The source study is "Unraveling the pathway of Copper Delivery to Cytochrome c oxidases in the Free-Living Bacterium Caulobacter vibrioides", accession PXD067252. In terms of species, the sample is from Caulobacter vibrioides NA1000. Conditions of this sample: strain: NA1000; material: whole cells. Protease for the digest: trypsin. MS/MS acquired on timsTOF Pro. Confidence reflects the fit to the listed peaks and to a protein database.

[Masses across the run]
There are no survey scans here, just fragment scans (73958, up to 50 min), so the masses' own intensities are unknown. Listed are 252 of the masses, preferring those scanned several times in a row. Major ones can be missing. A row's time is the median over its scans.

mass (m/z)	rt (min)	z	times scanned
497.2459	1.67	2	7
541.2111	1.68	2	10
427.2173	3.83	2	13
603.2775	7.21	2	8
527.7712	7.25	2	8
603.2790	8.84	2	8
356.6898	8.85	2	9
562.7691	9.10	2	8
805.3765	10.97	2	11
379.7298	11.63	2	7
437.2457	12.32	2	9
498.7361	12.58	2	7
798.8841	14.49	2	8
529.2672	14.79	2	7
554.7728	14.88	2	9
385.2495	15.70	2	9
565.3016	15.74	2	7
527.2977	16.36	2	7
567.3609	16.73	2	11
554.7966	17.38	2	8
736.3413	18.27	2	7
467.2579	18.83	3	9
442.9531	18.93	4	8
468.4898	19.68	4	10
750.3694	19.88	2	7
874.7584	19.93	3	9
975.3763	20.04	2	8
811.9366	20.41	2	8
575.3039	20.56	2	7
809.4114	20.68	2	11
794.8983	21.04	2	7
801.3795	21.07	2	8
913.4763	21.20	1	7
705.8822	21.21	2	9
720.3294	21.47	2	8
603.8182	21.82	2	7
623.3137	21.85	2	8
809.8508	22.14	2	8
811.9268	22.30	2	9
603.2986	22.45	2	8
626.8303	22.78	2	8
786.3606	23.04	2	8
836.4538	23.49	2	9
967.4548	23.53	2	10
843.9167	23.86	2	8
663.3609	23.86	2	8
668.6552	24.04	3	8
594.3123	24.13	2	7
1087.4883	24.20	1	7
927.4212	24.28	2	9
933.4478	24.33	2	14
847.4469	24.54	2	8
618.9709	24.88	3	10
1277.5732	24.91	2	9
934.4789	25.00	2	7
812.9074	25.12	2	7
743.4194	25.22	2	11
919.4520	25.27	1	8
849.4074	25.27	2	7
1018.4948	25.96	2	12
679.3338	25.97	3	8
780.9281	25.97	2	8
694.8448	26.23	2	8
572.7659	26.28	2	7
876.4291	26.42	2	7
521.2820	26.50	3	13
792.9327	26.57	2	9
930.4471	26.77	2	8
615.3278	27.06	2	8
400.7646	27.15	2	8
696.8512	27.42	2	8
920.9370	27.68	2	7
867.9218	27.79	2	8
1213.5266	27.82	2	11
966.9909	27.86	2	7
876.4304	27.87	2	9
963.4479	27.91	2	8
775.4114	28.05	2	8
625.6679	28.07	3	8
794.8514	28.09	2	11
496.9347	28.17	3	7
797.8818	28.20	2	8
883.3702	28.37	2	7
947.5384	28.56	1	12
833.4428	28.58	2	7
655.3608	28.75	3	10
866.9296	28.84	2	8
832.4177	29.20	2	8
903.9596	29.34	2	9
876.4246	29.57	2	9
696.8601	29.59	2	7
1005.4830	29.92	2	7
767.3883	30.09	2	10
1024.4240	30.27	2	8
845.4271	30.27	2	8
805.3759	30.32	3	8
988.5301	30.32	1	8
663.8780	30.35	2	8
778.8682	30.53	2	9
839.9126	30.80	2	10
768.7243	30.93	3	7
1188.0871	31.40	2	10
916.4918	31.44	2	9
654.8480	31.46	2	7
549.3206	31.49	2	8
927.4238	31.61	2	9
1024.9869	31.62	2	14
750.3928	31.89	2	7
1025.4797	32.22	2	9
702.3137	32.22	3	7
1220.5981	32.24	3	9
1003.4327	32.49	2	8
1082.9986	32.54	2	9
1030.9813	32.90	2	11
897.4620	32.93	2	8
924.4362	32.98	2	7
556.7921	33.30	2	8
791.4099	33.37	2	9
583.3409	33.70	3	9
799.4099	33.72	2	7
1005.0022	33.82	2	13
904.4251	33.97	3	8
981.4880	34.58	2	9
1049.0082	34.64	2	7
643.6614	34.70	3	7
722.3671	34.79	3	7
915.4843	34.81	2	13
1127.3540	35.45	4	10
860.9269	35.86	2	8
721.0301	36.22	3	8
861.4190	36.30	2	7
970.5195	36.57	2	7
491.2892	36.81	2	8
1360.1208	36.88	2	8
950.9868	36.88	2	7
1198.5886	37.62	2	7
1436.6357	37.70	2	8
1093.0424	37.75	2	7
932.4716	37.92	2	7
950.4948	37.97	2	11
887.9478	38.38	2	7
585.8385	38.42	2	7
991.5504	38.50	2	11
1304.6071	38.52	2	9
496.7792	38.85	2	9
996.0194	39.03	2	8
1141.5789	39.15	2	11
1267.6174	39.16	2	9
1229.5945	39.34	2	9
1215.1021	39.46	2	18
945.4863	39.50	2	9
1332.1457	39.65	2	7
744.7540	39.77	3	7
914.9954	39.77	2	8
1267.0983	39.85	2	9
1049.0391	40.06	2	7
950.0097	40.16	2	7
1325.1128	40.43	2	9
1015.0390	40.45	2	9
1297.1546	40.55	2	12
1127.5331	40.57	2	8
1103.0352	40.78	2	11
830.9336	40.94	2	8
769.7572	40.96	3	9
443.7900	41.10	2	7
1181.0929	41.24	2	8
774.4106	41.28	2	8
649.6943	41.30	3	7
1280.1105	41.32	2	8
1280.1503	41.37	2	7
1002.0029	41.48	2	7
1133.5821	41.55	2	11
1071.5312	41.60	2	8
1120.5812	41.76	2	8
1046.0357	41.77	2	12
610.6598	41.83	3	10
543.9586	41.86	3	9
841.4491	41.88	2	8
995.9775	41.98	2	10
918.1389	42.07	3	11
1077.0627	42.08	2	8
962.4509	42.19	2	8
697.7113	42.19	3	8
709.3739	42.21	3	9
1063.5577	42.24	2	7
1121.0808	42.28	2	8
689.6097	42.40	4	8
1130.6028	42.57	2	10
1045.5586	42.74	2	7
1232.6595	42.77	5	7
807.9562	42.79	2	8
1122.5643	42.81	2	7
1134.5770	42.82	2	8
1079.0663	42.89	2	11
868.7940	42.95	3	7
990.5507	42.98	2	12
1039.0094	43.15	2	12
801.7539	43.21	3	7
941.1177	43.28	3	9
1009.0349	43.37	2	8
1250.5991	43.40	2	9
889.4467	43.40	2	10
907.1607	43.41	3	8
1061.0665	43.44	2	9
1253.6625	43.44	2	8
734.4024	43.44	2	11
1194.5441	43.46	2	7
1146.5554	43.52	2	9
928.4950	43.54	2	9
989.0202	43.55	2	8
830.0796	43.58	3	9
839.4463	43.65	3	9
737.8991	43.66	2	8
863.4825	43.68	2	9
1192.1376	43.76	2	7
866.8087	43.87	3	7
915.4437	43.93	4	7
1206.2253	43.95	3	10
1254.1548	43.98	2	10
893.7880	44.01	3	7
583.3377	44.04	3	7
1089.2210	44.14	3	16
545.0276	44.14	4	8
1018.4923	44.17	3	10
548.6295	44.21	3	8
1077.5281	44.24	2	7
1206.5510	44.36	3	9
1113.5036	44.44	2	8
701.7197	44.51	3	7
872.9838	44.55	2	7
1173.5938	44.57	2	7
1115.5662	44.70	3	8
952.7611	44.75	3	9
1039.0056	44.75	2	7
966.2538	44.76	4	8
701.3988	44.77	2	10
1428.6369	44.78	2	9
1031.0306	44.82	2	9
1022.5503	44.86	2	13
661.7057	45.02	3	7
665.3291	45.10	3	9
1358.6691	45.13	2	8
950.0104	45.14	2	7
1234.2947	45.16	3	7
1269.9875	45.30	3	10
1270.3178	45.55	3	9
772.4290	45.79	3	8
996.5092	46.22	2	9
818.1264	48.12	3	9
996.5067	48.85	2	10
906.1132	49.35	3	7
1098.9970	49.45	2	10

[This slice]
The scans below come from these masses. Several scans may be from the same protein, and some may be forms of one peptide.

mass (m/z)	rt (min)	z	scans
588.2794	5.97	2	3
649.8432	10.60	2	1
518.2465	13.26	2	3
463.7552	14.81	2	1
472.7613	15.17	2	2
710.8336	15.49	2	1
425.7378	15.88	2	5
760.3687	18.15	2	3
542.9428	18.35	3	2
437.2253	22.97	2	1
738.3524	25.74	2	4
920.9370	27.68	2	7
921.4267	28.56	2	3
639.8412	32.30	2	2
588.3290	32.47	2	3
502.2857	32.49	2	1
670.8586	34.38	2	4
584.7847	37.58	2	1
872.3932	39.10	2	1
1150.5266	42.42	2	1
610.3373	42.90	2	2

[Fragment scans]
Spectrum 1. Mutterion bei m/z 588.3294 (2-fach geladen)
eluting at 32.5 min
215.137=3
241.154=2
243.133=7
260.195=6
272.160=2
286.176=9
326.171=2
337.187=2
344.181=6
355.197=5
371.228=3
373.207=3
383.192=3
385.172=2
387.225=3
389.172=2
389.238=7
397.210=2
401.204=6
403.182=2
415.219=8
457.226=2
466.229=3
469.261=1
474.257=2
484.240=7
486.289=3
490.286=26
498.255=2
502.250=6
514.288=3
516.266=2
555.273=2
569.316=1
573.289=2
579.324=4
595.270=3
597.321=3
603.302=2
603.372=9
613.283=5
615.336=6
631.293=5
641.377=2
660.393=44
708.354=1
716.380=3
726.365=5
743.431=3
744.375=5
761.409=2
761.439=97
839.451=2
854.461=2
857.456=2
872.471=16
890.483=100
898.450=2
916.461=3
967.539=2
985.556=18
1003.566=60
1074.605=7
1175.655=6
Shortlist:
* TAIETGITELK | 99%
Protein: Chaperone protein DnaK (dnaK, P20442)
Fragment ions:
215.137=3 (IT internal)
241.154=2 (unassigned)
243.133=7 (IE internal)
260.195=6 (y2)
272.160=2 (TGI internal)
286.176=9 (b3)
326.171=2 (IET-H2O internal)
337.187=2 (unassigned)
344.181=6 (IET internal)
355.197=5 (unassigned)
371.228=3 (y3-H2O)
373.207=3 (TGIT internal)
383.192=3 (unassigned)
385.172=2 (unassigned)
387.225=3 (a4)
389.172=2 (unassigned)
389.238=7 (y3)
397.210=2 (b4-H2O)
401.204=6 (IETG internal)
403.182=2 (unassigned)
415.219=8 (b4)
457.226=2 (unassigned)
466.229=3 (unassigned)
469.261=1 (unassigned)
474.257=2 (unassigned)
484.240=7 (unassigned)
486.289=3 (unassigned)
490.286=26 (y4)
498.255=2 (b5-H2O)
502.250=6 (unassigned)
514.288=3 (unassigned)
516.266=2 (b5)
555.273=2 (b6-H2O)
569.316=1 (unassigned)
573.289=2 (b6)
579.324=4 (precursor-H2O++)
595.270=3 (unassigned)
597.321=3 (unassigned)
603.302=2 (unassigned)
603.372=9 (y5)
613.283=5 (unassigned)
615.336=6 (unassigned)
631.293=5 (unassigned)
641.377=2 (unassigned)
660.393=44 (y6)
708.354=1 (unassigned)
716.380=3 (unassigned)
726.365=5 (unassigned)
743.431=3 (y7-H2O)
744.375=5 (unassigned)
761.409=2 (unassigned)
761.439=97 (y7)
839.451=2 (unassigned)
854.461=2 (unassigned)
857.456=2 (unassigned)
872.471=16 (y8-H2O)
890.483=100 (y8)
898.450=2 (b9-H2O)
916.461=3 (b9)
967.539=2 (unassigned)
985.556=18 (y9-H2O)
1003.566=60 (y9)
1074.605=7 (y10)
1175.655=6 (precursor)

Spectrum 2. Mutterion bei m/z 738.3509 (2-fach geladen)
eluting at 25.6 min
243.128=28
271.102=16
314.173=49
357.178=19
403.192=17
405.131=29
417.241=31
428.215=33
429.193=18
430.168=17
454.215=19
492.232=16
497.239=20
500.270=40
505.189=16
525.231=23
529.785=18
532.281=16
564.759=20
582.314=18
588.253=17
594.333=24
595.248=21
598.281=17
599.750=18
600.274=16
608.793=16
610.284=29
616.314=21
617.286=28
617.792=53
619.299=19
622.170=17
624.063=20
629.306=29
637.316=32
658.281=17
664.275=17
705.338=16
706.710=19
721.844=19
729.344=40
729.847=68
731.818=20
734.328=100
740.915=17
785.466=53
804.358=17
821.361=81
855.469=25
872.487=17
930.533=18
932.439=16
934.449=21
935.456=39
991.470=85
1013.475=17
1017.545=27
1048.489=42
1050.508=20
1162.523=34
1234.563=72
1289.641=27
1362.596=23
Shortlist:
* IQ[Deamidated]ANGGLSDSDIER | 90%
* IQAN[Deamidated]GGLSDSDIER | 10%
Protein: Chaperone protein DnaK (dnaK, P20442)
Fragment ions (best match):
243.128=28 (unassigned)
271.102=16 (unassigned)
314.173=49 (b3)
357.178=19 (unassigned)
403.192=17 (unassigned)
405.131=29 (unassigned)
417.241=31 (y3)
428.215=33 (b4)
429.193=18 (unassigned)
430.168=17 (unassigned)
454.215=19 (unassigned)
492.232=16 (unassigned)
497.239=20 (unassigned)
500.270=40 (unassigned)
505.189=16 (unassigned)
525.231=23 (b6-NH3)
529.785=18 (unassigned)
532.281=16 (y4)
564.759=20 (unassigned)
582.314=18 (unassigned)
588.253=17 (unassigned)
594.333=24 (unassigned)
595.248=21 (unassigned)
598.281=17 (unassigned)
599.750=18 (unassigned)
600.274=16 (unassigned)
608.793=16 (unassigned)
610.284=29 (unassigned)
616.314=21 (unassigned)
617.286=28 (y12++)
617.792=53 (unassigned)
619.299=19 (y5)
622.170=17 (unassigned)
624.063=20 (unassigned)
629.306=29 (unassigned)
637.316=32 (unassigned)
658.281=17 (unassigned)
664.275=17 (unassigned)
705.338=16 (unassigned)
706.710=19 (unassigned)
721.844=19 (unassigned)
729.344=40 (precursor-H2O++)
729.847=68 (precursor-NH3++)
731.818=20 (unassigned)
734.328=100 (y6)
740.915=17 (unassigned)
785.466=53 (unassigned)
804.358=17 (unassigned)
821.361=81 (y7)
855.469=25 (unassigned)
872.487=17 (unassigned)
930.533=18 (unassigned)
932.439=16 (unassigned)
934.449=21 (y8)
935.456=39 (unassigned)
991.470=85 (y9)
1013.475=17 (unassigned)
1017.545=27 (unassigned)
1048.489=42 (y10)
1050.508=20 (unassigned)
1162.523=34 (y11)
1234.563=72 (unassigned)
1289.641=27 (unassigned)
1362.596=23 (y13)

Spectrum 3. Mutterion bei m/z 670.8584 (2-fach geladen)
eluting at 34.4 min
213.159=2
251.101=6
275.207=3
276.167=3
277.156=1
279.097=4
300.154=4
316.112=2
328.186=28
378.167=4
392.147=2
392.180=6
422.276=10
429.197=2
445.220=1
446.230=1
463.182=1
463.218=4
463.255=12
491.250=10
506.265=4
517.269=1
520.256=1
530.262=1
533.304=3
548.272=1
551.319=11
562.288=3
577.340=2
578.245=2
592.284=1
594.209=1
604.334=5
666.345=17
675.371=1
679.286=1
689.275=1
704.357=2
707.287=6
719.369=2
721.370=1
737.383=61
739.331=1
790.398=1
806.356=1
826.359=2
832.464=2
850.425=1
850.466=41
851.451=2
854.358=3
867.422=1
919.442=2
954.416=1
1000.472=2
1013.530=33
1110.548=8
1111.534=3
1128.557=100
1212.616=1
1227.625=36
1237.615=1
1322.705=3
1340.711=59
Shortlist:
* IVDYLADEFKK | 99%
Protein: Chaperone protein DnaK (dnaK, P20442)
Fragment ions:
213.159=2 (b2)
251.101=6 (DY-CO internal)
275.207=3 (y2)
276.167=3 (unassigned)
277.156=1 (YL internal)
279.097=4 (DY internal)
300.154=4 (LAD internal)
316.112=2 (ADE internal)
328.186=28 (b3)
378.167=4 (VDY internal)
392.147=2 (DEF internal)
392.180=6 (DYL internal)
422.276=10 (y3)
429.197=2 (LADE internal)
445.220=1 (unassigned)
446.230=1 (unassigned)
463.182=1 (ADEF internal)
463.218=4 (DYLA internal)
463.255=12 (a4)
491.250=10 (b4)
506.265=4 (unassigned)
517.269=1 (unassigned)
520.256=1 (unassigned)
530.262=1 (unassigned)
533.304=3 (y4-H2O)
548.272=1 (unassigned)
551.319=11 (y4)
562.288=3 (unassigned)
577.340=2 (unassigned)
578.245=2 (unassigned)
592.284=1 (unassigned)
594.209=1 (unassigned)
604.334=5 (b5)
666.345=17 (y5)
675.371=1 (b6)
679.286=1 (unassigned)
689.275=1 (unassigned)
704.357=2 (unassigned)
707.287=6 (unassigned)
719.369=2 (y6-H2O)
721.370=1 (unassigned)
737.383=61 (y6)
739.331=1 (unassigned)
790.398=1 (b7)
806.356=1 (unassigned)
826.359=2 (unassigned)
832.464=2 (y7-H2O)
850.425=1 (unassigned)
850.466=41 (y7)
851.451=2 (unassigned)
854.358=3 (unassigned)
867.422=1 (unassigned)
919.442=2 (b8)
954.416=1 (unassigned)
1000.472=2 (unassigned)
1013.530=33 (y8)
1110.548=8 (y9-H2O)
1111.534=3 (y9-NH3)
1128.557=100 (y9)
1212.616=1 (unassigned)
1227.625=36 (y10)
1237.615=1 (unassigned)
1322.705=3 (unassigned)
1340.711=59 (precursor)

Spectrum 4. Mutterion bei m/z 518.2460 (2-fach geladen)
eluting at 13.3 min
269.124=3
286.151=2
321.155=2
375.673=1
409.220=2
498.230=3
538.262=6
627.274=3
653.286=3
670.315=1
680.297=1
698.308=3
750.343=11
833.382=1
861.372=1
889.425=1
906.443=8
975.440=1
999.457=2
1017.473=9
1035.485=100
Shortlist:
* ERPDEAYR | 99%
Protein: Membrane-associated phospholipid phosphatase (CCNA_03113, A0A0H3CAS9)
Fragment ions:
269.124=3 (b2-NH3)
286.151=2 (b2)
321.155=2 (y2-NH3)
375.673=1 (y6++)
409.220=2 (y3)
498.230=3 (b4)
538.262=6 (y4)
627.274=3 (b5)
653.286=3 (y5)
670.315=1 (a6)
680.297=1 (b6-H2O)
698.308=3 (b6)
750.343=11 (y6)
833.382=1 (a7)
861.372=1 (b7)
889.425=1 (y7-NH3)
906.443=8 (y7)
975.440=1 (unassigned)
999.457=2 (unassigned)
1017.473=9 (unassigned)
1035.485=100 (precursor)

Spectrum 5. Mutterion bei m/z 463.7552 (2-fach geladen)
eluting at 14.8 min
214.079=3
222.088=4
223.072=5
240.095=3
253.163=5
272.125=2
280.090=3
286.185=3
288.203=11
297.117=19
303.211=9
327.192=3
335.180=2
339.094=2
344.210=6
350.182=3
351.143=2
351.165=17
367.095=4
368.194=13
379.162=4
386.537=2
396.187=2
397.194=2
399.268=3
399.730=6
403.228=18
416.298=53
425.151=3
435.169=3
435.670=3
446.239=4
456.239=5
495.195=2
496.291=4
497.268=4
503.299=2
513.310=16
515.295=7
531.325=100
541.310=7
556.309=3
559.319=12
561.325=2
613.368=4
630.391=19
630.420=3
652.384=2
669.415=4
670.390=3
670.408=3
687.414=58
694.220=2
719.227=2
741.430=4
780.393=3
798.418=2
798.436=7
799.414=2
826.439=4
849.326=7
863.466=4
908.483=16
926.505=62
Shortlist:
* [Glu->pyro-Glu]-EQGVDLRK | 70%
Protein: Chaperone protein DnaK (dnaK, P20442), if the peptide is right
Fragment ions:
214.079=3 (unassigned)
222.088=4 (b2-H2O)
223.072=5 (b2-NH3)
240.095=3 (b2)
253.163=5 (unassigned)
272.125=2 (GVD internal)
280.090=3 (b3-NH3)
286.185=3 (y2-NH3)
288.203=11 (unassigned)
297.117=19 (b3)
303.211=9 (y2)
327.192=3 (unassigned)
335.180=2 (unassigned)
339.094=2 (unassigned)
344.210=6 (y6++)
350.182=3 (unassigned)
351.143=2 (unassigned)
351.165=17 (unassigned)
367.095=4 (unassigned)
368.194=13 (a4)
379.162=4 (b4-NH3)
386.537=2 (unassigned)
396.187=2 (b4)
397.194=2 (unassigned)
399.268=3 (y3-NH3)
399.730=6 (y7-NH3++)
403.228=18 (unassigned)
416.298=53 (y3)
425.151=3 (unassigned)
435.169=3 (unassigned)
435.670=3 (unassigned)
446.239=4 (unassigned)
456.239=5 (unassigned)
495.195=2 (unassigned)
496.291=4 (unassigned)
497.268=4 (unassigned)
503.299=2 (unassigned)
513.310=16 (y4-H2O)
515.295=7 (unassigned)
531.325=100 (y4)
541.310=7 (unassigned)
556.309=3 (unassigned)
559.319=12 (unassigned)
561.325=2 (unassigned)
613.368=4 (y5-NH3)
630.391=19 (y5)
630.420=3 (unassigned)
652.384=2 (unassigned)
669.415=4 (unassigned)
670.390=3 (y6-NH3)
670.408=3 (unassigned)
687.414=58 (y6)
694.220=2 (unassigned)
719.227=2 (unassigned)
741.430=4 (unassigned)
780.393=3 (b7)
798.418=2 (unassigned)
798.436=7 (y7-NH3)
799.414=2 (unassigned)
826.439=4 (unassigned)
849.326=7 (unassigned)
863.466=4 (unassigned)
908.483=16 (unassigned)
926.505=62 (precursor)

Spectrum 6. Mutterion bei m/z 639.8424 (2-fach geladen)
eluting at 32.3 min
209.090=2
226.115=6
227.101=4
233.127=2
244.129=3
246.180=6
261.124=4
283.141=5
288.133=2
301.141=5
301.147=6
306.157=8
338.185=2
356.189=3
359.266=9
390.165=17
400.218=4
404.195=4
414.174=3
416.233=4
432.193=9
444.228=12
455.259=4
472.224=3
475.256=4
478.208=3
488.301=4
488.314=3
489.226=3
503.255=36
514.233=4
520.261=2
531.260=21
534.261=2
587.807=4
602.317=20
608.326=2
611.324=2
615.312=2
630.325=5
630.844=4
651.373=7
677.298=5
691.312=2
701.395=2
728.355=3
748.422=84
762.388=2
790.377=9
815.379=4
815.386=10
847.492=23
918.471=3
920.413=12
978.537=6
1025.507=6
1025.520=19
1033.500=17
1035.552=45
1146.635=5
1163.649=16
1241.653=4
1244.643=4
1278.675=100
Shortlist:
* DKGMVPYEIVK | 99%
Protein: Chaperone protein DnaK (dnaK, P20442)
Fragment ions:
209.090=2 (unassigned)
226.115=6 (b2-H2O)
227.101=4 (b2-NH3)
233.127=2 (PY-CO internal)
244.129=3 (b2)
246.180=6 (y2)
261.124=4 (PY internal)
283.141=5 (b3-H2O)
288.133=2 (unassigned)
301.141=5 (unassigned)
301.147=6 (b3)
306.157=8 (unassigned)
338.185=2 (unassigned)
356.189=3 (unassigned)
359.266=9 (y3)
390.165=17 (PYE internal)
400.218=4 (unassigned)
404.195=4 (a4)
414.174=3 (b4-H2O)
416.233=4 (KGMV internal)
432.193=9 (b4)
444.228=12 (unassigned)
455.259=4 (unassigned)
472.224=3 (unassigned)
475.256=4 (unassigned)
478.208=3 (unassigned)
488.301=4 (unassigned)
488.314=3 (y4)
489.226=3 (unassigned)
503.255=36 (unassigned)
514.233=4 (b5-NH3)
520.261=2 (unassigned)
531.260=21 (b5)
534.261=2 (unassigned)
587.807=4 (unassigned)
602.317=20 (PYEIV internal)
608.326=2 (unassigned)
611.324=2 (unassigned)
615.312=2 (unassigned)
630.325=5 (unassigned)
630.844=4 (precursor-H2O++)
651.373=7 (y5)
677.298=5 (unassigned)
691.312=2 (unassigned)
701.395=2 (unassigned)
728.355=3 (unassigned)
748.422=84 (y6)
762.388=2 (unassigned)
790.377=9 (unassigned)
815.379=4 (unassigned)
815.386=10 (unassigned)
847.492=23 (y7)
918.471=3 (unassigned)
920.413=12 (b8)
978.537=6 (y8)
1025.507=6 (unassigned)
1025.520=19 (unassigned)
1033.500=17 (b9)
1035.552=45 (y9)
1146.635=5 (y10-NH3)
1163.649=16 (y10)
1241.653=4 (unassigned)
1244.643=4 (unassigned)
1278.675=100 (precursor)
Another precursor seems to contribute: VGVPISHLGDMR, 2+, precursor 640.84. Ions: y2 306.157, y4 478.208, y6 728.355, y7 815.379, y9 1025.520

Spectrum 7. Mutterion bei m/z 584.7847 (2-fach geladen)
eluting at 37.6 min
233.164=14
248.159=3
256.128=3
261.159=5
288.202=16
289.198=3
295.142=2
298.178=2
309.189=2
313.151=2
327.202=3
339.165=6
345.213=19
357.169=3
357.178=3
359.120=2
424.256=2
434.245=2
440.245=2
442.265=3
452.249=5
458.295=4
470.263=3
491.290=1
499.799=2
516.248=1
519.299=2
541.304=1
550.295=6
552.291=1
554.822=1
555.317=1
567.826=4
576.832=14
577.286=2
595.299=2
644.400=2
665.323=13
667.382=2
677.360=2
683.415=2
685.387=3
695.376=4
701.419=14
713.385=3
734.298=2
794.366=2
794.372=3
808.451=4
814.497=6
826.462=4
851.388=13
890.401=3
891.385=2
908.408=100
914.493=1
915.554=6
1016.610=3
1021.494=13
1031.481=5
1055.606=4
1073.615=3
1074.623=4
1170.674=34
Shortlist:
* FLGGEDFDLR | 99%
Protein: Chaperone protein DnaK (dnaK, P20442)
Fragment ions:
233.164=14 (a2)
248.159=3 (unassigned)
256.128=3 (unassigned)
261.159=5 (b2)
288.202=16 (y2)
289.198=3 (unassigned)
295.142=2 (unassigned)
298.178=2 (unassigned)
309.189=2 (unassigned)
313.151=2 (unassigned)
327.202=3 (unassigned)
339.165=6 (unassigned)
345.213=19 (unassigned)
357.169=3 (unassigned)
357.178=3 (LGGE internal)
359.120=2 (GGED internal)
424.256=2 (unassigned)
434.245=2 (unassigned)
440.245=2 (unassigned)
442.265=3 (unassigned)
452.249=5 (unassigned)
458.295=4 (unassigned)
470.263=3 (unassigned)
491.290=1 (unassigned)
499.799=2 (unassigned)
516.248=1 (unassigned)
519.299=2 (unassigned)
541.304=1 (unassigned)
550.295=6 (y4)
552.291=1 (unassigned)
554.822=1 (unassigned)
555.317=1 (unassigned)
567.826=4 (unassigned)
576.832=14 (unassigned)
577.286=2 (unassigned)
595.299=2 (unassigned)
644.400=2 (unassigned)
665.323=13 (y5)
667.382=2 (unassigned)
677.360=2 (unassigned)
683.415=2 (unassigned)
685.387=3 (unassigned)
695.376=4 (unassigned)
701.419=14 (unassigned)
713.385=3 (unassigned)
734.298=2 (unassigned)
794.366=2 (y6)
794.372=3 (unassigned)
808.451=4 (unassigned)
814.497=6 (unassigned)
826.462=4 (unassigned)
851.388=13 (y7)
890.401=3 (y8-H2O)
891.385=2 (y8-NH3)
908.408=100 (y8)
914.493=1 (unassigned)
915.554=6 (unassigned)
1016.610=3 (unassigned)
1021.494=13 (y9)
1031.481=5 (unassigned)
1055.606=4 (unassigned)
1073.615=3 (unassigned)
1074.623=4 (unassigned)
1170.674=34 (unassigned)

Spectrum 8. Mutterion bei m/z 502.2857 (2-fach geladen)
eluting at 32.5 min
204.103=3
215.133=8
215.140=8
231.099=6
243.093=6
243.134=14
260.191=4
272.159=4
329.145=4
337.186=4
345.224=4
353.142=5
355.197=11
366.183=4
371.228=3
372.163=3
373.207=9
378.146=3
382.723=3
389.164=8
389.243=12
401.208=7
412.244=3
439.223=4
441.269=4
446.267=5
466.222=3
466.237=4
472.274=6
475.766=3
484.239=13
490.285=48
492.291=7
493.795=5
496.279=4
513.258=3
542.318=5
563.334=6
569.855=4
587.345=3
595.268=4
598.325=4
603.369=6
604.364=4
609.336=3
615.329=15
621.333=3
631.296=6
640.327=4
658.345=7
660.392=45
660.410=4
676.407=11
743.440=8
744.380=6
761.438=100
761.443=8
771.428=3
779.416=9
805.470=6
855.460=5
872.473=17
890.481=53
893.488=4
Against scan 1, this peptide measures about 172.09 Da lighter. Recurring here: that scan's y3, y4, y5, y6, y7 and y8. Shifted by that mass: scan 1's b4 to 243.134 (b2 here), b6 to 401.208 (b4 here), b9 to 744.380 (b7 here).
Shortlist:
* IETGITELK | 99%
Protein: Chaperone protein DnaK (dnaK, P20442)
Fragment ions:
204.103=3 (unassigned)
215.133=8 (unassigned)
215.140=8 (a2)
231.099=6 (ET internal)
243.093=6 (unassigned)
243.134=14 (b2)
260.191=4 (unassigned)
272.159=4 (TGI internal)
329.145=4 (unassigned)
337.186=4 (unassigned)
345.224=4 (unassigned)
353.142=5 (unassigned)
355.197=11 (unassigned)
366.183=4 (unassigned)
371.228=3 (y3-H2O)
372.163=3 (unassigned)
373.207=9 (a4)
378.146=3 (unassigned)
382.723=3 (unassigned)
389.164=8 (unassigned)
389.243=12 (y3)
401.208=7 (b4)
412.244=3 (unassigned)
439.223=4 (unassigned)
441.269=4 (unassigned)
446.267=5 (unassigned)
466.222=3 (unassigned)
466.237=4 (unassigned)
472.274=6 (y4-H2O)
475.766=3 (unassigned)
484.239=13 (unassigned)
490.285=48 (y4)
492.291=7 (unassigned)
493.795=5 (unassigned)
496.279=4 (b5-H2O)
513.258=3 (unassigned)
542.318=5 (unassigned)
563.334=6 (unassigned)
569.855=4 (unassigned)
587.345=3 (unassigned)
595.268=4 (unassigned)
598.325=4 (unassigned)
603.369=6 (y5)
604.364=4 (unassigned)
609.336=3 (unassigned)
615.329=15 (b6)
621.333=3 (unassigned)
631.296=6 (unassigned)
640.327=4 (unassigned)
658.345=7 (unassigned)
660.392=45 (y6)
660.410=4 (unassigned)
676.407=11 (unassigned)
743.440=8 (y7-H2O)
744.380=6 (b7)
761.438=100 (y7)
761.443=8 (unassigned)
771.428=3 (unassigned)
779.416=9 (unassigned)
805.470=6 (unassigned)
855.460=5 (unassigned)
872.473=17 (y8-H2O)
890.481=53 (y8)
893.488=4 (unassigned)

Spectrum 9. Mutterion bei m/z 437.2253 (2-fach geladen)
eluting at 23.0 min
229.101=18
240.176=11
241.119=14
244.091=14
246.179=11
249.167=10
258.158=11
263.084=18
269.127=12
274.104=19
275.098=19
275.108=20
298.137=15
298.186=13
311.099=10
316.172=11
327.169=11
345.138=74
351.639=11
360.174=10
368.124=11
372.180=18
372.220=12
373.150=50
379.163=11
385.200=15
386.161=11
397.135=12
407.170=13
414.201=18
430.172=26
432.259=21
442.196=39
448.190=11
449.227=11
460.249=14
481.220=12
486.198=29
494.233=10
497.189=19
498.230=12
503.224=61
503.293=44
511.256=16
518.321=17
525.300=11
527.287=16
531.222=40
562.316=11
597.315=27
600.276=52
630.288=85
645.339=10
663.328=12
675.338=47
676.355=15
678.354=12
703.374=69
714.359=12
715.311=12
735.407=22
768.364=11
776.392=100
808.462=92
Shortlist:
* PTGDAWVK | 98%
Protein: Chaperone protein DnaK (dnaK, P20442)
Fragment ions:
229.101=18 (unassigned)
240.176=11 (unassigned)
241.119=14 (unassigned)
244.091=14 (unassigned)
246.179=11 (y2)
249.167=10 (unassigned)
258.158=11 (unassigned)
263.084=18 (unassigned)
269.127=12 (unassigned)
274.104=19 (unassigned)
275.098=19 (unassigned)
275.108=20 (unassigned)
298.137=15 (unassigned)
298.186=13 (unassigned)
311.099=10 (unassigned)
316.172=11 (unassigned)
327.169=11 (unassigned)
345.138=74 (unassigned)
351.639=11 (unassigned)
360.174=10 (unassigned)
368.124=11 (unassigned)
372.180=18 (unassigned)
372.220=12 (unassigned)
373.150=50 (unassigned)
379.163=11 (unassigned)
385.200=15 (unassigned)
386.161=11 (unassigned)
397.135=12 (unassigned)
407.170=13 (unassigned)
414.201=18 (unassigned)
430.172=26 (unassigned)
432.259=21 (y3)
442.196=39 (b5)
448.190=11 (unassigned)
449.227=11 (unassigned)
460.249=14 (unassigned)
481.220=12 (unassigned)
486.198=29 (unassigned)
494.233=10 (unassigned)
497.189=19 (unassigned)
498.230=12 (unassigned)
503.224=61 (unassigned)
503.293=44 (y4)
511.256=16 (unassigned)
518.321=17 (unassigned)
525.300=11 (unassigned)
527.287=16 (unassigned)
531.222=40 (unassigned)
562.316=11 (unassigned)
597.315=27 (unassigned)
600.276=52 (unassigned)
630.288=85 (unassigned)
645.339=10 (unassigned)
663.328=12 (unassigned)
675.338=47 (y6)
676.355=15 (unassigned)
678.354=12 (unassigned)
703.374=69 (unassigned)
714.359=12 (unassigned)
715.311=12 (unassigned)
735.407=22 (unassigned)
768.364=11 (unassigned)
776.392=100 (y7)
808.462=92 (unassigned)

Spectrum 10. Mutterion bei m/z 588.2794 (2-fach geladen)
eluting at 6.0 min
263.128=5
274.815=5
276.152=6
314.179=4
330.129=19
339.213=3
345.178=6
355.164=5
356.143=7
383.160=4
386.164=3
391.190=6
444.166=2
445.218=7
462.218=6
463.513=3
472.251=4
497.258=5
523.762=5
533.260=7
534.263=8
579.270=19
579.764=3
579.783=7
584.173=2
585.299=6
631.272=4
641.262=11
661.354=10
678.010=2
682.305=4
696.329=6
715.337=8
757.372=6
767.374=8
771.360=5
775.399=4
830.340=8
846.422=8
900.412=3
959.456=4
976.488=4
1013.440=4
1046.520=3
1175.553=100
Shortlist:
* EAEANKAADEK | 99%
Protein: Chaperone protein DnaK (dnaK, P20442)
Fragment ions:
263.128=5 (unassigned)
274.815=5 (unassigned)
276.152=6 (y2)
314.179=4 (unassigned)
330.129=19 (b3)
339.213=3 (unassigned)
345.178=6 (unassigned)
355.164=5 (unassigned)
356.143=7 (unassigned)
383.160=4 (b4-H2O)
386.164=3 (unassigned)
391.190=6 (y3)
444.166=2 (unassigned)
445.218=7 (unassigned)
462.218=6 (y4)
463.513=3 (unassigned)
472.251=4 (unassigned)
497.258=5 (unassigned)
523.762=5 (y10++)
533.260=7 (y5)
534.263=8 (unassigned)
579.270=19 (precursor-H2O++)
579.764=3 (precursor-NH3++)
579.783=7 (unassigned)
584.173=2 (unassigned)
585.299=6 (unassigned)
631.272=4 (unassigned)
641.262=11 (unassigned)
661.354=10 (y6)
678.010=2 (unassigned)
682.305=4 (unassigned)
696.329=6 (b7-H2O)
715.337=8 (unassigned)
757.372=6 (unassigned)
767.374=8 (b8-H2O)
771.360=5 (unassigned)
775.399=4 (y7)
830.340=8 (unassigned)
846.422=8 (unassigned)
900.412=3 (b9)
959.456=4 (unassigned)
976.488=4 (unassigned)
1013.440=4 (unassigned)
1046.520=3 (y10)
1175.553=100 (precursor)

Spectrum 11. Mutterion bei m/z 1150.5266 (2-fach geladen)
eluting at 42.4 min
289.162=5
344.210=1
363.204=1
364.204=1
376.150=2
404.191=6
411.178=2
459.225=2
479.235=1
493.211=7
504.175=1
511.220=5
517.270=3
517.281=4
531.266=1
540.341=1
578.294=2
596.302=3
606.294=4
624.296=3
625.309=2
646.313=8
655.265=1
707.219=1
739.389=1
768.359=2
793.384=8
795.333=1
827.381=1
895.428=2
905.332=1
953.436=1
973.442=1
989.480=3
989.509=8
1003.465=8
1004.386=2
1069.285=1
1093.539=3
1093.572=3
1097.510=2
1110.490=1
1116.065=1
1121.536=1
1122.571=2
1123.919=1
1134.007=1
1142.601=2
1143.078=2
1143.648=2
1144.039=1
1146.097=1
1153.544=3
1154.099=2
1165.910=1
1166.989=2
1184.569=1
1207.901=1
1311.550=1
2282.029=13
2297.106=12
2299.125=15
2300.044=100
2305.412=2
Shortlist:
* FFDTIGSDQDANPVFELDNR | 99%
Protein: CoA transferase (CA606_09475, A0A290MKG6)
Fragment ions:
289.162=5 (y2)
344.210=1 (unassigned)
363.204=1 (unassigned)
364.204=1 (unassigned)
376.150=2 (unassigned)
404.191=6 (y3)
411.178=2 (unassigned)
459.225=2 (unassigned)
479.235=1 (unassigned)
493.211=7 (b4-H2O)
504.175=1 (unassigned)
511.220=5 (b4)
517.270=3 (y4)
517.281=4 (unassigned)
531.266=1 (unassigned)
540.341=1 (unassigned)
578.294=2 (unassigned)
596.302=3 (unassigned)
606.294=4 (b5-H2O)
624.296=3 (b5)
625.309=2 (unassigned)
646.313=8 (y5)
655.265=1 (unassigned)
707.219=1 (unassigned)
739.389=1 (unassigned)
768.359=2 (b7)
793.384=8 (y6)
795.333=1 (unassigned)
827.381=1 (unassigned)
895.428=2 (y16++)
905.332=1 (unassigned)
953.436=1 (unassigned)
973.442=1 (unassigned)
989.480=3 (unassigned)
989.509=8 (y8)
1003.465=8 (y18++)
1004.386=2 (unassigned)
1069.285=1 (unassigned)
1093.539=3 (unassigned)
1093.572=3 (unassigned)
1097.510=2 (unassigned)
1110.490=1 (unassigned)
1116.065=1 (unassigned)
1121.536=1 (unassigned)
1122.571=2 (unassigned)
1123.919=1 (unassigned)
1134.007=1 (unassigned)
1142.601=2 (unassigned)
1143.078=2 (unassigned)
1143.648=2 (unassigned)
1144.039=1 (unassigned)
1146.097=1 (unassigned)
1153.544=3 (unassigned)
1154.099=2 (unassigned)
1165.910=1 (unassigned)
1166.989=2 (unassigned)
1184.569=1 (unassigned)
1207.901=1 (unassigned)
1311.550=1 (b12)
2282.029=13 (unassigned)
2297.106=12 (unassigned)
2299.125=15 (unassigned)
2300.044=100 (precursor)
2305.412=2 (unassigned)

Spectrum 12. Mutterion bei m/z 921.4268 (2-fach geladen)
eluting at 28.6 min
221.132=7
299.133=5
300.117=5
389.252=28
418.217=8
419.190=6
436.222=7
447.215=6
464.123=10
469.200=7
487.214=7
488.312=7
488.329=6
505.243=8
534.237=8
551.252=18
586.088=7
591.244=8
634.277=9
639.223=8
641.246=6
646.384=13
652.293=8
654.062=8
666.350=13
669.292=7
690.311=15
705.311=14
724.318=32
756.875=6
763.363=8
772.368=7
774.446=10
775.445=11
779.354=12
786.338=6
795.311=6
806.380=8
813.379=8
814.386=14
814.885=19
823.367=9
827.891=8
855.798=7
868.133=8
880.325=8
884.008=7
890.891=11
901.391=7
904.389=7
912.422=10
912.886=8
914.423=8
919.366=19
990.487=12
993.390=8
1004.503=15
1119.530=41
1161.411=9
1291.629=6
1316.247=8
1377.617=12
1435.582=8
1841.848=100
Shortlist:
* SQTFSTADDN[Deamidated]QSAVTIR | 80%
* SQTFSTADDNQ[Deamidated]SAVTIR | 20%
Protein: Chaperone protein DnaK (dnaK, P20442)
Fragment ions (best match):
221.132=7 (unassigned)
299.133=5 (b3-H2O)
300.117=5 (b3-NH3)
389.252=28 (y3)
418.217=8 (unassigned)
419.190=6 (unassigned)
436.222=7 (unassigned)
447.215=6 (unassigned)
464.123=10 (unassigned)
469.200=7 (unassigned)
487.214=7 (unassigned)
488.312=7 (y4)
488.329=6 (unassigned)
505.243=8 (unassigned)
534.237=8 (unassigned)
551.252=18 (b5)
586.088=7 (unassigned)
591.244=8 (unassigned)
634.277=9 (b6-H2O)
639.223=8 (unassigned)
641.246=6 (unassigned)
646.384=13 (y6)
652.293=8 (b6)
654.062=8 (unassigned)
666.350=13 (unassigned)
669.292=7 (unassigned)
690.311=15 (unassigned)
705.311=14 (b7-H2O)
724.318=32 (unassigned)
756.875=6 (unassigned)
763.363=8 (y14++)
772.368=7 (unassigned)
774.446=10 (y7)
775.445=11 (unassigned)
779.354=12 (unassigned)
786.338=6 (unassigned)
795.311=6 (unassigned)
806.380=8 (unassigned)
813.379=8 (unassigned)
814.386=14 (unassigned)
814.885=19 (unassigned)
823.367=9 (unassigned)
827.891=8 (unassigned)
855.798=7 (unassigned)
868.133=8 (unassigned)
880.325=8 (unassigned)
884.008=7 (unassigned)
890.891=11 (unassigned)
901.391=7 (unassigned)
904.389=7 (unassigned)
912.422=10 (precursor-H2O++)
912.886=8 (unassigned)
914.423=8 (unassigned)
919.366=19 (unassigned)
990.487=12 (unassigned)
993.390=8 (unassigned)
1004.503=15 (y9)
1119.530=41 (y10)
1161.411=9 (unassigned)
1291.629=6 (y12)
1316.247=8 (unassigned)
1377.617=12 (unassigned)
1435.582=8 (b14-H2O)
1841.848=100 (precursor)

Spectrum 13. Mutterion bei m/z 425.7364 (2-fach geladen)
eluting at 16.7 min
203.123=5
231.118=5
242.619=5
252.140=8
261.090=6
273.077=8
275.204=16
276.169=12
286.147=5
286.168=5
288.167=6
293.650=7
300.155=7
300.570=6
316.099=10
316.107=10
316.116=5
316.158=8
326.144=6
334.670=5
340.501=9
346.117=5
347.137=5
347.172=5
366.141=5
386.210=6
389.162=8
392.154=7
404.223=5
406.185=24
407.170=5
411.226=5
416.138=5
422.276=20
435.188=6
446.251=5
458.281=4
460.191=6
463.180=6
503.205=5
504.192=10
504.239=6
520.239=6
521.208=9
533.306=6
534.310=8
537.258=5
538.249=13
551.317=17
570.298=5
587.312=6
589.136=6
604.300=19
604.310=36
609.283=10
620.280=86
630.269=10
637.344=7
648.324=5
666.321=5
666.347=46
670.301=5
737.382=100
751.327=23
Relative to scan 3, the neutral mass is about 490.24 Da lighter. Shared peaks include that scan's y2, y3, y4, y5 and y6. Moved by the same mass: scan 3's b7 to 300.155 (b3 here).
Shortlist:
* LADEFKK | 98%
Protein: Chaperone protein DnaK (dnaK, P20442)
Fragment ions:
203.123=5 (unassigned)
231.118=5 (unassigned)
242.619=5 (unassigned)
252.140=8 (unassigned)
261.090=6 (unassigned)
273.077=8 (unassigned)
275.204=16 (y2)
276.169=12 (unassigned)
286.147=5 (unassigned)
286.168=5 (unassigned)
288.167=6 (unassigned)
293.650=7 (unassigned)
300.155=7 (b3)
300.570=6 (unassigned)
316.099=10 (unassigned)
316.107=10 (unassigned)
316.116=5 (ADE internal)
316.158=8 (unassigned)
326.144=6 (unassigned)
334.670=5 (unassigned)
340.501=9 (unassigned)
346.117=5 (unassigned)
347.137=5 (unassigned)
347.172=5 (unassigned)
366.141=5 (unassigned)
386.210=6 (unassigned)
389.162=8 (unassigned)
392.154=7 (unassigned)
404.223=5 (unassigned)
406.185=24 (unassigned)
407.170=5 (unassigned)
411.226=5 (unassigned)
416.138=5 (unassigned)
422.276=20 (y3)
435.188=6 (unassigned)
446.251=5 (unassigned)
458.281=4 (unassigned)
460.191=6 (unassigned)
463.180=6 (ADEF internal)
503.205=5 (unassigned)
504.192=10 (unassigned)
504.239=6 (unassigned)
520.239=6 (DEFK internal)
521.208=9 (unassigned)
533.306=6 (y4-H2O)
534.310=8 (unassigned)
537.258=5 (unassigned)
538.249=13 (unassigned)
551.317=17 (y4)
570.298=5 (unassigned)
587.312=6 (unassigned)
589.136=6 (unassigned)
604.300=19 (unassigned)
604.310=36 (unassigned)
609.283=10 (unassigned)
620.280=86 (unassigned)
630.269=10 (unassigned)
637.344=7 (unassigned)
648.324=5 (unassigned)
666.321=5 (unassigned)
666.347=46 (y5)
670.301=5 (unassigned)
737.382=100 (y6)
751.327=23 (unassigned)

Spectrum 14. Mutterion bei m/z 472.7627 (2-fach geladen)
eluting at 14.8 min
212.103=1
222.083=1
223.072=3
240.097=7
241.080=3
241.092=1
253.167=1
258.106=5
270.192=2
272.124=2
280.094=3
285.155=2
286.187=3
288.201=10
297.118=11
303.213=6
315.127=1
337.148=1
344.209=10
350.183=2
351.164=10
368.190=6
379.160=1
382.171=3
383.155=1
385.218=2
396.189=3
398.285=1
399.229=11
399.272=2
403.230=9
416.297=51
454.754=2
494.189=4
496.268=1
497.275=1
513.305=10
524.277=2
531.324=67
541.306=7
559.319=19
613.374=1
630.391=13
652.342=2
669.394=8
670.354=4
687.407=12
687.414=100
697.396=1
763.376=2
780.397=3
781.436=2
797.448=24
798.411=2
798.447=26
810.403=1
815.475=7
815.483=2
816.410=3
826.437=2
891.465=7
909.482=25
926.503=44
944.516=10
Shortlist:
* EQGVDLRK | 99%
Protein: Chaperone protein DnaK (dnaK, P20442)
Fragment ions:
212.103=1 (unassigned)
222.083=1 (unassigned)
223.072=3 (unassigned)
240.097=7 (b2-H2O)
241.080=3 (b2-NH3)
241.092=1 (unassigned)
253.167=1 (unassigned)
258.106=5 (b2)
270.192=2 (LR internal)
272.124=2 (GVD internal)
280.094=3 (unassigned)
285.155=2 (QGV internal)
286.187=3 (y2-NH3)
288.201=10 (unassigned)
297.118=11 (b3-H2O)
303.213=6 (y2)
315.127=1 (b3)
337.148=1 (unassigned)
344.209=10 (y6++)
350.183=2 (unassigned)
351.164=10 (unassigned)
368.190=6 (unassigned)
379.160=1 (unassigned)
382.171=3 (unassigned)
383.155=1 (unassigned)
385.218=2 (DLR internal)
396.189=3 (b4-H2O)
398.285=1 (y3-H2O)
399.229=11 (y7-H2O++)
399.272=2 (y3-NH3)
403.230=9 (unassigned)
416.297=51 (y3)
454.754=2 (unassigned)
494.189=4 (unassigned)
496.268=1 (unassigned)
497.275=1 (unassigned)
513.305=10 (y4-H2O)
524.277=2 (unassigned)
531.324=67 (y4)
541.306=7 (unassigned)
559.319=19 (unassigned)
613.374=1 (y5-NH3)
630.391=13 (y5)
652.342=2 (unassigned)
669.394=8 (y6-H2O)
670.354=4 (unassigned)
687.407=12 (unassigned)
687.414=100 (y6)
697.396=1 (unassigned)
763.376=2 (unassigned)
780.397=3 (b7-H2O)
781.436=2 (unassigned)
797.448=24 (y7-H2O)
798.411=2 (b7)
798.447=26 (y7-NH3)
810.403=1 (unassigned)
815.475=7 (y7)
815.483=2 (unassigned)
816.410=3 (unassigned)
826.437=2 (unassigned)
891.465=7 (unassigned)
909.482=25 (unassigned)
926.503=44 (unassigned)
944.516=10 (precursor)

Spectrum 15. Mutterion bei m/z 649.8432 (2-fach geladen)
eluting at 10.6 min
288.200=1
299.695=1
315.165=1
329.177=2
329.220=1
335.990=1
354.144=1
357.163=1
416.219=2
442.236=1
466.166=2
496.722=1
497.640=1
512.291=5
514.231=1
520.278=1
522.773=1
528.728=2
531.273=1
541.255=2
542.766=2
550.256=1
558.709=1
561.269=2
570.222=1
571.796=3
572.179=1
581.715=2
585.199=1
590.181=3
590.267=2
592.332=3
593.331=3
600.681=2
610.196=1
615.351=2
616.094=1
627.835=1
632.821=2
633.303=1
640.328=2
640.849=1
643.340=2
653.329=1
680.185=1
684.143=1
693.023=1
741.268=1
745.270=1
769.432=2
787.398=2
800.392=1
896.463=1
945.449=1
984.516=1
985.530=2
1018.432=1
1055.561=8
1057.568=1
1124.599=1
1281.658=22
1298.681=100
Shortlist:
* DKATNKEHSIR | 90%
Protein: a variant or close relative of Chaperone protein DnaK (dnaK, P20442)
Fragment ions:
288.200=1 (y2)
299.695=1 (unassigned)
315.165=1 (b3)
329.177=2 (unassigned)
329.220=1 (unassigned)
335.990=1 (unassigned)
354.144=1 (unassigned)
357.163=1 (unassigned)
416.219=2 (b4)
442.236=1 (y7++)
466.166=2 (unassigned)
496.722=1 (unassigned)
497.640=1 (unassigned)
512.291=5 (y4)
514.231=1 (unassigned)
520.278=1 (unassigned)
522.773=1 (unassigned)
528.728=2 (unassigned)
531.273=1 (unassigned)
541.255=2 (unassigned)
542.766=2 (unassigned)
550.256=1 (unassigned)
558.709=1 (unassigned)
561.269=2 (unassigned)
570.222=1 (unassigned)
571.796=3 (unassigned)
572.179=1 (unassigned)
581.715=2 (unassigned)
585.199=1 (unassigned)
590.181=3 (unassigned)
590.267=2 (unassigned)
592.332=3 (y10++)
593.331=3 (unassigned)
600.681=2 (unassigned)
610.196=1 (unassigned)
615.351=2 (unassigned)
616.094=1 (unassigned)
627.835=1 (unassigned)
632.821=2 (unassigned)
633.303=1 (unassigned)
640.328=2 (unassigned)
640.849=1 (precursor-H2O++)
643.340=2 (unassigned)
653.329=1 (unassigned)
680.185=1 (unassigned)
684.143=1 (unassigned)
693.023=1 (unassigned)
741.268=1 (unassigned)
745.270=1 (unassigned)
769.432=2 (y6)
787.398=2 (b7)
800.392=1 (unassigned)
896.463=1 (unassigned)
945.449=1 (unassigned)
984.516=1 (y8)
985.530=2 (unassigned)
1018.432=1 (unassigned)
1055.561=8 (y9)
1057.568=1 (unassigned)
1124.599=1 (unassigned)
1281.658=22 (unassigned)
1298.681=100 (precursor)

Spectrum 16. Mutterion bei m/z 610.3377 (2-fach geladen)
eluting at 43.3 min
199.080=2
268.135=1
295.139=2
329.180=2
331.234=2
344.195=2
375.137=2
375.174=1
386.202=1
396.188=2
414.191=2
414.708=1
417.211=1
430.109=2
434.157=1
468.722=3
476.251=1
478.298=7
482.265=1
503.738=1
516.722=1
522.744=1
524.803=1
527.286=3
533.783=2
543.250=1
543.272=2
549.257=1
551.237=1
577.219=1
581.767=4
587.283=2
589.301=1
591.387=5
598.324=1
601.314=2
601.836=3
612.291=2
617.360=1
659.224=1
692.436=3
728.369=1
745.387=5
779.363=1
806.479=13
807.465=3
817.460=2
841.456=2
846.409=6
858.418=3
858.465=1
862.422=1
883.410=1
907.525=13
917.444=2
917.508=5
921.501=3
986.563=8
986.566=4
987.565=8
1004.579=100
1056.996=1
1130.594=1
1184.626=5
Shortlist:
* TNPTNTLFAIK | 99%
Protein: Chaperone protein DnaK (dnaK, P20442)
Fragment ions:
199.080=2 (unassigned)
268.135=1 (unassigned)
295.139=2 (b3-H2O)
329.180=2 (NTL internal)
331.234=2 (y3)
344.195=2 (unassigned)
375.137=2 (unassigned)
375.174=1 (unassigned)
386.202=1 (unassigned)
396.188=2 (b4-H2O)
414.191=2 (unassigned)
414.708=1 (unassigned)
417.211=1 (unassigned)
430.109=2 (unassigned)
434.157=1 (unassigned)
468.722=3 (unassigned)
476.251=1 (NTLF internal)
478.298=7 (y4)
482.265=1 (unassigned)
503.738=1 (unassigned)
516.722=1 (unassigned)
522.744=1 (unassigned)
524.803=1 (unassigned)
527.286=3 (PTNTL internal)
533.783=2 (unassigned)
543.250=1 (unassigned)
543.272=2 (unassigned)
549.257=1 (unassigned)
551.237=1 (unassigned)
577.219=1 (unassigned)
581.767=4 (unassigned)
587.283=2 (unassigned)
589.301=1 (unassigned)
591.387=5 (y5)
598.324=1 (unassigned)
601.314=2 (unassigned)
601.836=3 (unassigned)
612.291=2 (unassigned)
617.360=1 (unassigned)
659.224=1 (unassigned)
692.436=3 (y6)
728.369=1 (unassigned)
745.387=5 (unassigned)
779.363=1 (unassigned)
806.479=13 (y7)
807.465=3 (unassigned)
817.460=2 (unassigned)
841.456=2 (unassigned)
846.409=6 (unassigned)
858.418=3 (unassigned)
858.465=1 (unassigned)
862.422=1 (unassigned)
883.410=1 (unassigned)
907.525=13 (y8)
917.444=2 (unassigned)
917.508=5 (unassigned)
921.501=3 (unassigned)
986.563=8 (unassigned)
986.566=4 (y9-H2O)
987.565=8 (unassigned)
1004.579=100 (y9)
1056.996=1 (unassigned)
1130.594=1 (unassigned)
1184.626=5 (unassigned)

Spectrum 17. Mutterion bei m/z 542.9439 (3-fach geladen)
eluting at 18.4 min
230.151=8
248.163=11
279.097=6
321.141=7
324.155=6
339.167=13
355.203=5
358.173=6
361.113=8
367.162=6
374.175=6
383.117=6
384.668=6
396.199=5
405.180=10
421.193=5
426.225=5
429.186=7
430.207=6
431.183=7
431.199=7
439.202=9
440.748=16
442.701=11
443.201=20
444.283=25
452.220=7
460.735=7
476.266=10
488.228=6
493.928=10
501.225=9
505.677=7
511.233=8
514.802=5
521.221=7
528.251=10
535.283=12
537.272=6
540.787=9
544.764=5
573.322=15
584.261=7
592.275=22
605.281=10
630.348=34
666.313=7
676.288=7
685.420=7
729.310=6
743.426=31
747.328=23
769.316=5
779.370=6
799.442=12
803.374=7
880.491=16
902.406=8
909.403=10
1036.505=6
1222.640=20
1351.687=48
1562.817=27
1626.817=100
Shortlist:
* M[Oxidation]KEAAEAHLGEPVTK | 99%
Protein: Chaperone protein DnaK (dnaK, P20442)
Fragment ions:
230.151=8 (y2-H2O)
248.163=11 (y2)
279.097=6 (unassigned)
321.141=7 (unassigned)
324.155=6 (unassigned)
339.167=13 (unassigned)
355.203=5 (unassigned)
358.173=6 (unassigned)
361.113=8 (unassigned)
367.162=6 (unassigned)
374.175=6 (b7++)
383.117=6 (unassigned)
384.668=6 (unassigned)
396.199=5 (unassigned)
405.180=10 (b3)
421.193=5 (unassigned)
426.225=5 (unassigned)
429.186=7 (unassigned)
430.207=6 (unassigned)
431.183=7 (unassigned)
431.199=7 (unassigned)
439.202=9 (unassigned)
440.748=16 (y8++)
442.701=11 (b8++)
443.201=20 (unassigned)
444.283=25 (y4)
452.220=7 (unassigned)
460.735=7 (unassigned)
476.266=10 (y9++)
488.228=6 (unassigned)
493.928=10 (y14+++)
501.225=9 (unassigned)
505.677=7 (unassigned)
511.233=8 (unassigned)
514.802=5 (unassigned)
521.221=7 (unassigned)
528.251=10 (unassigned)
535.283=12 (unassigned)
537.272=6 (precursor-NH3+++)
540.787=9 (y10++)
544.764=5 (unassigned)
573.322=15 (y5)
584.261=7 (unassigned)
592.275=22 (b11++)
605.281=10 (unassigned)
630.348=34 (y6)
666.313=7 (unassigned)
676.288=7 (b6)
685.420=7 (unassigned)
729.310=6 (unassigned)
743.426=31 (y7)
747.328=23 (b7)
769.316=5 (unassigned)
779.370=6 (unassigned)
799.442=12 (unassigned)
803.374=7 (unassigned)
880.491=16 (y8)
902.406=8 (unassigned)
909.403=10 (unassigned)
1036.505=6 (b10-H2O)
1222.640=20 (y12)
1351.687=48 (y13)
1562.817=27 (unassigned)
1626.817=100 (precursor)

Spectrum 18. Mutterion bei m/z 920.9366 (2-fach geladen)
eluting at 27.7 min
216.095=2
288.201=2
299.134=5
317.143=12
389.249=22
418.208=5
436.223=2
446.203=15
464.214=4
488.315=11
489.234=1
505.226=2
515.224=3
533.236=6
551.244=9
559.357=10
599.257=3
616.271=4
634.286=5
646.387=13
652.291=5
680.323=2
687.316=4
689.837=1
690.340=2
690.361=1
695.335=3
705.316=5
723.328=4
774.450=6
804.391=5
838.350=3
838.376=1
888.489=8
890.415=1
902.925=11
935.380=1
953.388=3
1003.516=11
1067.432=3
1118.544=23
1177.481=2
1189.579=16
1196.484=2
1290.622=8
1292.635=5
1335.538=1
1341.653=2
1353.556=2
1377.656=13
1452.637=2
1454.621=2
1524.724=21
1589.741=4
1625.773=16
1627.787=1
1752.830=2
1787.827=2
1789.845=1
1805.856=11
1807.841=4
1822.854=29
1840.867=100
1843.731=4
Shortlist:
* SQTFSTADDNQSAVTIR | 99%
Protein: Chaperone protein DnaK (dnaK, P20442)
Fragment ions:
216.095=2 (b2)
288.201=2 (y2)
299.134=5 (b3-H2O)
317.143=12 (b3)
389.249=22 (y3)
418.208=5 (unassigned)
436.223=2 (unassigned)
446.203=15 (b4-H2O)
464.214=4 (b4)
488.315=11 (y4)
489.234=1 (unassigned)
505.226=2 (unassigned)
515.224=3 (unassigned)
533.236=6 (b5-H2O)
551.244=9 (b5)
559.357=10 (y5)
599.257=3 (unassigned)
616.271=4 (unassigned)
634.286=5 (b6-H2O)
646.387=13 (y6)
652.291=5 (b6)
680.323=2 (y13-H2O++)
687.316=4 (unassigned)
689.837=1 (unassigned)
690.340=2 (unassigned)
690.361=1 (unassigned)
695.335=3 (a7)
705.316=5 (b7-H2O)
723.328=4 (b7)
774.450=6 (y7)
804.391=5 (y15-H2O++)
838.350=3 (b8)
838.376=1 (unassigned)
888.489=8 (y8)
890.415=1 (unassigned)
902.925=11 (unassigned)
935.380=1 (b9-H2O)
953.388=3 (b9)
1003.516=11 (y9)
1067.432=3 (b10)
1118.544=23 (y10)
1177.481=2 (b11-H2O)
1189.579=16 (y11)
1196.484=2 (unassigned)
1290.622=8 (y12)
1292.635=5 (unassigned)
1335.538=1 (b13-H2O)
1341.653=2 (unassigned)
1353.556=2 (b13)
1377.656=13 (y13)
1452.637=2 (b14)
1454.621=2 (unassigned)
1524.724=21 (y14)
1589.741=4 (unassigned)
1625.773=16 (y15)
1627.787=1 (unassigned)
1752.830=2 (unassigned)
1787.827=2 (unassigned)
1789.845=1 (unassigned)
1805.856=11 (unassigned)
1807.841=4 (unassigned)
1822.854=29 (unassigned)
1840.867=100 (precursor)
1843.731=4 (unassigned)

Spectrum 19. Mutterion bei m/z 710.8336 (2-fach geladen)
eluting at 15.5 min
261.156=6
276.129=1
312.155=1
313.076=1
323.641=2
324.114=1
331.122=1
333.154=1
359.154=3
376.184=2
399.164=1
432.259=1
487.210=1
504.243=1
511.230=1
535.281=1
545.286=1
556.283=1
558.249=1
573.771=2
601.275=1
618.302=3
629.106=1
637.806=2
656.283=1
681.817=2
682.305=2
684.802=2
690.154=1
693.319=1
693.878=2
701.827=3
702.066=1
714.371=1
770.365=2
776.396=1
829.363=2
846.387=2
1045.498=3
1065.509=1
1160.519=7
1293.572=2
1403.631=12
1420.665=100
Shortlist:
* FQGERPMAQDNK | 99%
Protein: Chaperone protein DnaK (dnaK, P20442)
Fragment ions:
261.156=6 (y2)
276.129=1 (unassigned)
312.155=1 (unassigned)
313.076=1 (unassigned)
323.641=2 (unassigned)
324.114=1 (unassigned)
331.122=1 (unassigned)
333.154=1 (b3)
359.154=3 (y3-NH3)
376.184=2 (y3)
399.164=1 (unassigned)
432.259=1 (unassigned)
487.210=1 (y4-NH3)
504.243=1 (y4)
511.230=1 (unassigned)
535.281=1 (unassigned)
545.286=1 (unassigned)
556.283=1 (unassigned)
558.249=1 (y5-NH3)
573.771=2 (unassigned)
601.275=1 (b5-NH3)
618.302=3 (b5)
629.106=1 (unassigned)
637.806=2 (unassigned)
656.283=1 (unassigned)
681.817=2 (unassigned)
682.305=2 (unassigned)
684.802=2 (unassigned)
690.154=1 (unassigned)
693.319=1 (unassigned)
693.878=2 (unassigned)
701.827=3 (precursor-H2O++)
702.066=1 (unassigned)
714.371=1 (unassigned)
770.365=2 (unassigned)
776.396=1 (unassigned)
829.363=2 (b7-NH3)
846.387=2 (b7)
1045.498=3 (b9)
1065.509=1 (unassigned)
1160.519=7 (b10)
1293.572=2 (unassigned)
1403.631=12 (unassigned)
1420.665=100 (precursor)

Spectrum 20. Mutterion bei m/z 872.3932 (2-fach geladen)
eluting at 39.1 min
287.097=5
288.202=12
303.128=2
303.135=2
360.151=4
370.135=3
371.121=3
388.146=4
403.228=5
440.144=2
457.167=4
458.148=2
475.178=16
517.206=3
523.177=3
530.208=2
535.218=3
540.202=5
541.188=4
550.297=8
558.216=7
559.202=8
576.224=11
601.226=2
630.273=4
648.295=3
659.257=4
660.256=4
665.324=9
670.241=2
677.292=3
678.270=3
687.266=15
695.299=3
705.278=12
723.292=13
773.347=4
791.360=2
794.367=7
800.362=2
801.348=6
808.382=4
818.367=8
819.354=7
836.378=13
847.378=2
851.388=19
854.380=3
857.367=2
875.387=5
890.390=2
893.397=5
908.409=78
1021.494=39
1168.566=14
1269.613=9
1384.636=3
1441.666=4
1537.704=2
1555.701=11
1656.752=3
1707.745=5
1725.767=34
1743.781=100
Against scan 7, this peptide measures about 575.22 Da heavier. The peaks in common include scan 7's y2, y4, y5, y6, y7, y8 and y9. Moved by the same mass: that scan's b2 to 836.378 (b8 here).
Shortlist:
* STNGDTFLGGEDFDLR | 99%
Protein: Chaperone protein DnaK (dnaK, P20442)
Fragment ions:
287.097=5 (NGD internal)
288.202=12 (y2)
303.128=2 (b3)
303.135=2 (unassigned)
360.151=4 (b4)
370.135=3 (unassigned)
371.121=3 (unassigned)
388.146=4 (TNGD internal)
403.228=5 (y3)
440.144=2 (unassigned)
457.167=4 (b5-H2O)
458.148=2 (b5-NH3)
475.178=16 (b5)
517.206=3 (unassigned)
523.177=3 (unassigned)
530.208=2 (unassigned)
535.218=3 (unassigned)
540.202=5 (unassigned)
541.188=4 (unassigned)
550.297=8 (y4)
558.216=7 (b6-H2O)
559.202=8 (b6-NH3)
576.224=11 (b6)
601.226=2 (unassigned)
630.273=4 (unassigned)
648.295=3 (y5-NH3)
659.257=4 (unassigned)
660.256=4 (unassigned)
665.324=9 (y5)
670.241=2 (unassigned)
677.292=3 (unassigned)
678.270=3 (unassigned)
687.266=15 (unassigned)
695.299=3 (a7)
705.278=12 (b7-H2O)
723.292=13 (b7)
773.347=4 (unassigned)
791.360=2 (unassigned)
794.367=7 (y6)
800.362=2 (unassigned)
801.348=6 (unassigned)
808.382=4 (a8)
818.367=8 (b8-H2O)
819.354=7 (b8-NH3)
836.378=13 (b8)
847.378=2 (unassigned)
851.388=19 (y7)
854.380=3 (unassigned)
857.367=2 (unassigned)
875.387=5 (b9-H2O)
890.390=2 (unassigned)
893.397=5 (b9)
908.409=78 (y8)
1021.494=39 (y9)
1168.566=14 (y10)
1269.613=9 (y11)
1384.636=3 (y12)
1441.666=4 (y13)
1537.704=2 (unassigned)
1555.701=11 (y14)
1656.752=3 (y15)
1707.745=5 (unassigned)
1725.767=34 (unassigned)
1743.781=100 (precursor)

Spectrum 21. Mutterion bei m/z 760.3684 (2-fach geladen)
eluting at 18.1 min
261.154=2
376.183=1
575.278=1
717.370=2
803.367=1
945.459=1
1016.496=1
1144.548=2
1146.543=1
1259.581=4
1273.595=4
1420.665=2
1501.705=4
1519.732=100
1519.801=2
Against scan 19, the neutral mass is about 99.07 Da heavier. The peaks in common include that scan's y2 and y3. Shifted by that mass: that scan's b5 to 717.370 (b6 here), b7 to 945.459 (b8 here), b9 to 1144.548 (b10 here), b10 to 1259.581 (b11 here).
Shortlist:
* VFQGERPMAQDNK | 99%
Protein: Chaperone protein DnaK (dnaK, P20442)
Fragment ions:
261.154=2 (y2)
376.183=1 (y3)
575.278=1 (y5)
717.370=2 (b6)
803.367=1 (y7)
945.459=1 (b8)
1016.496=1 (b9)
1144.548=2 (b10)
1146.543=1 (unassigned)
1259.581=4 (b11)
1273.595=4 (y11)
1420.665=2 (y12)
1501.705=4 (unassigned)
1519.732=100 (precursor)
1519.801=2 (unassigned)

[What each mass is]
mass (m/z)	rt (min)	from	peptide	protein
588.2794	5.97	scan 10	EAEANKAADEK	dnaK
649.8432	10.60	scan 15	DKATNKEHSIR	a variant or close relative of dnaK
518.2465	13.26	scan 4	ERPDEAYR	Membrane-associated phospholipid phosphatase (A0A0H3CAS9)
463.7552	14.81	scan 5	[Glu->pyro-Glu]-EQGVDLRK (uncertain)	dnaK, if the peptide is right
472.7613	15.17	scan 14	EQGVDLRK	dnaK
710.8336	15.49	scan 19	FQGERPMAQDNK	dnaK
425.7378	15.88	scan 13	LADEFKK	dnaK
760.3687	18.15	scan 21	VFQGERPMAQDNK	dnaK
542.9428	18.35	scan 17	M[Oxidation]KEAAEAHLGEPVTK	dnaK
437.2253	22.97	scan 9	PTGDAWVK	dnaK
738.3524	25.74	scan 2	IQ[Deamidated]ANGGLSDSDIER (site uncertain)	dnaK
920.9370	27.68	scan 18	SQTFSTADDNQSAVTIR	dnaK
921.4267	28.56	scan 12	SQTFSTADDN[Deamidated]QSAVTIR (site uncertain)	dnaK
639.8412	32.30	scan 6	DKGMVPYEIVK	dnaK
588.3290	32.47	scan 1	TAIETGITELK	dnaK
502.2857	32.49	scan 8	IETGITELK	dnaK
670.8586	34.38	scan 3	IVDYLADEFKK	dnaK
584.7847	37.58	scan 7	FLGGEDFDLR	dnaK
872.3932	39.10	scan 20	STNGDTFLGGEDFDLR	dnaK
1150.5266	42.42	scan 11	FFDTIGSDQDANPVFELDNR	CoA transferase (A0A290MKG6)
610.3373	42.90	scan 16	TNPTNTLFAIK	dnaK

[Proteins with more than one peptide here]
- Scans 1, 2, 3, 6, 7, 8, 9, 10, 12, 13, 14, 15, 16, 17, 18, 19, 20 and 21: 17 peptides of Chaperone protein DnaK (dnaK, P20442) or of its close relatives. Scan 5 may belong here too.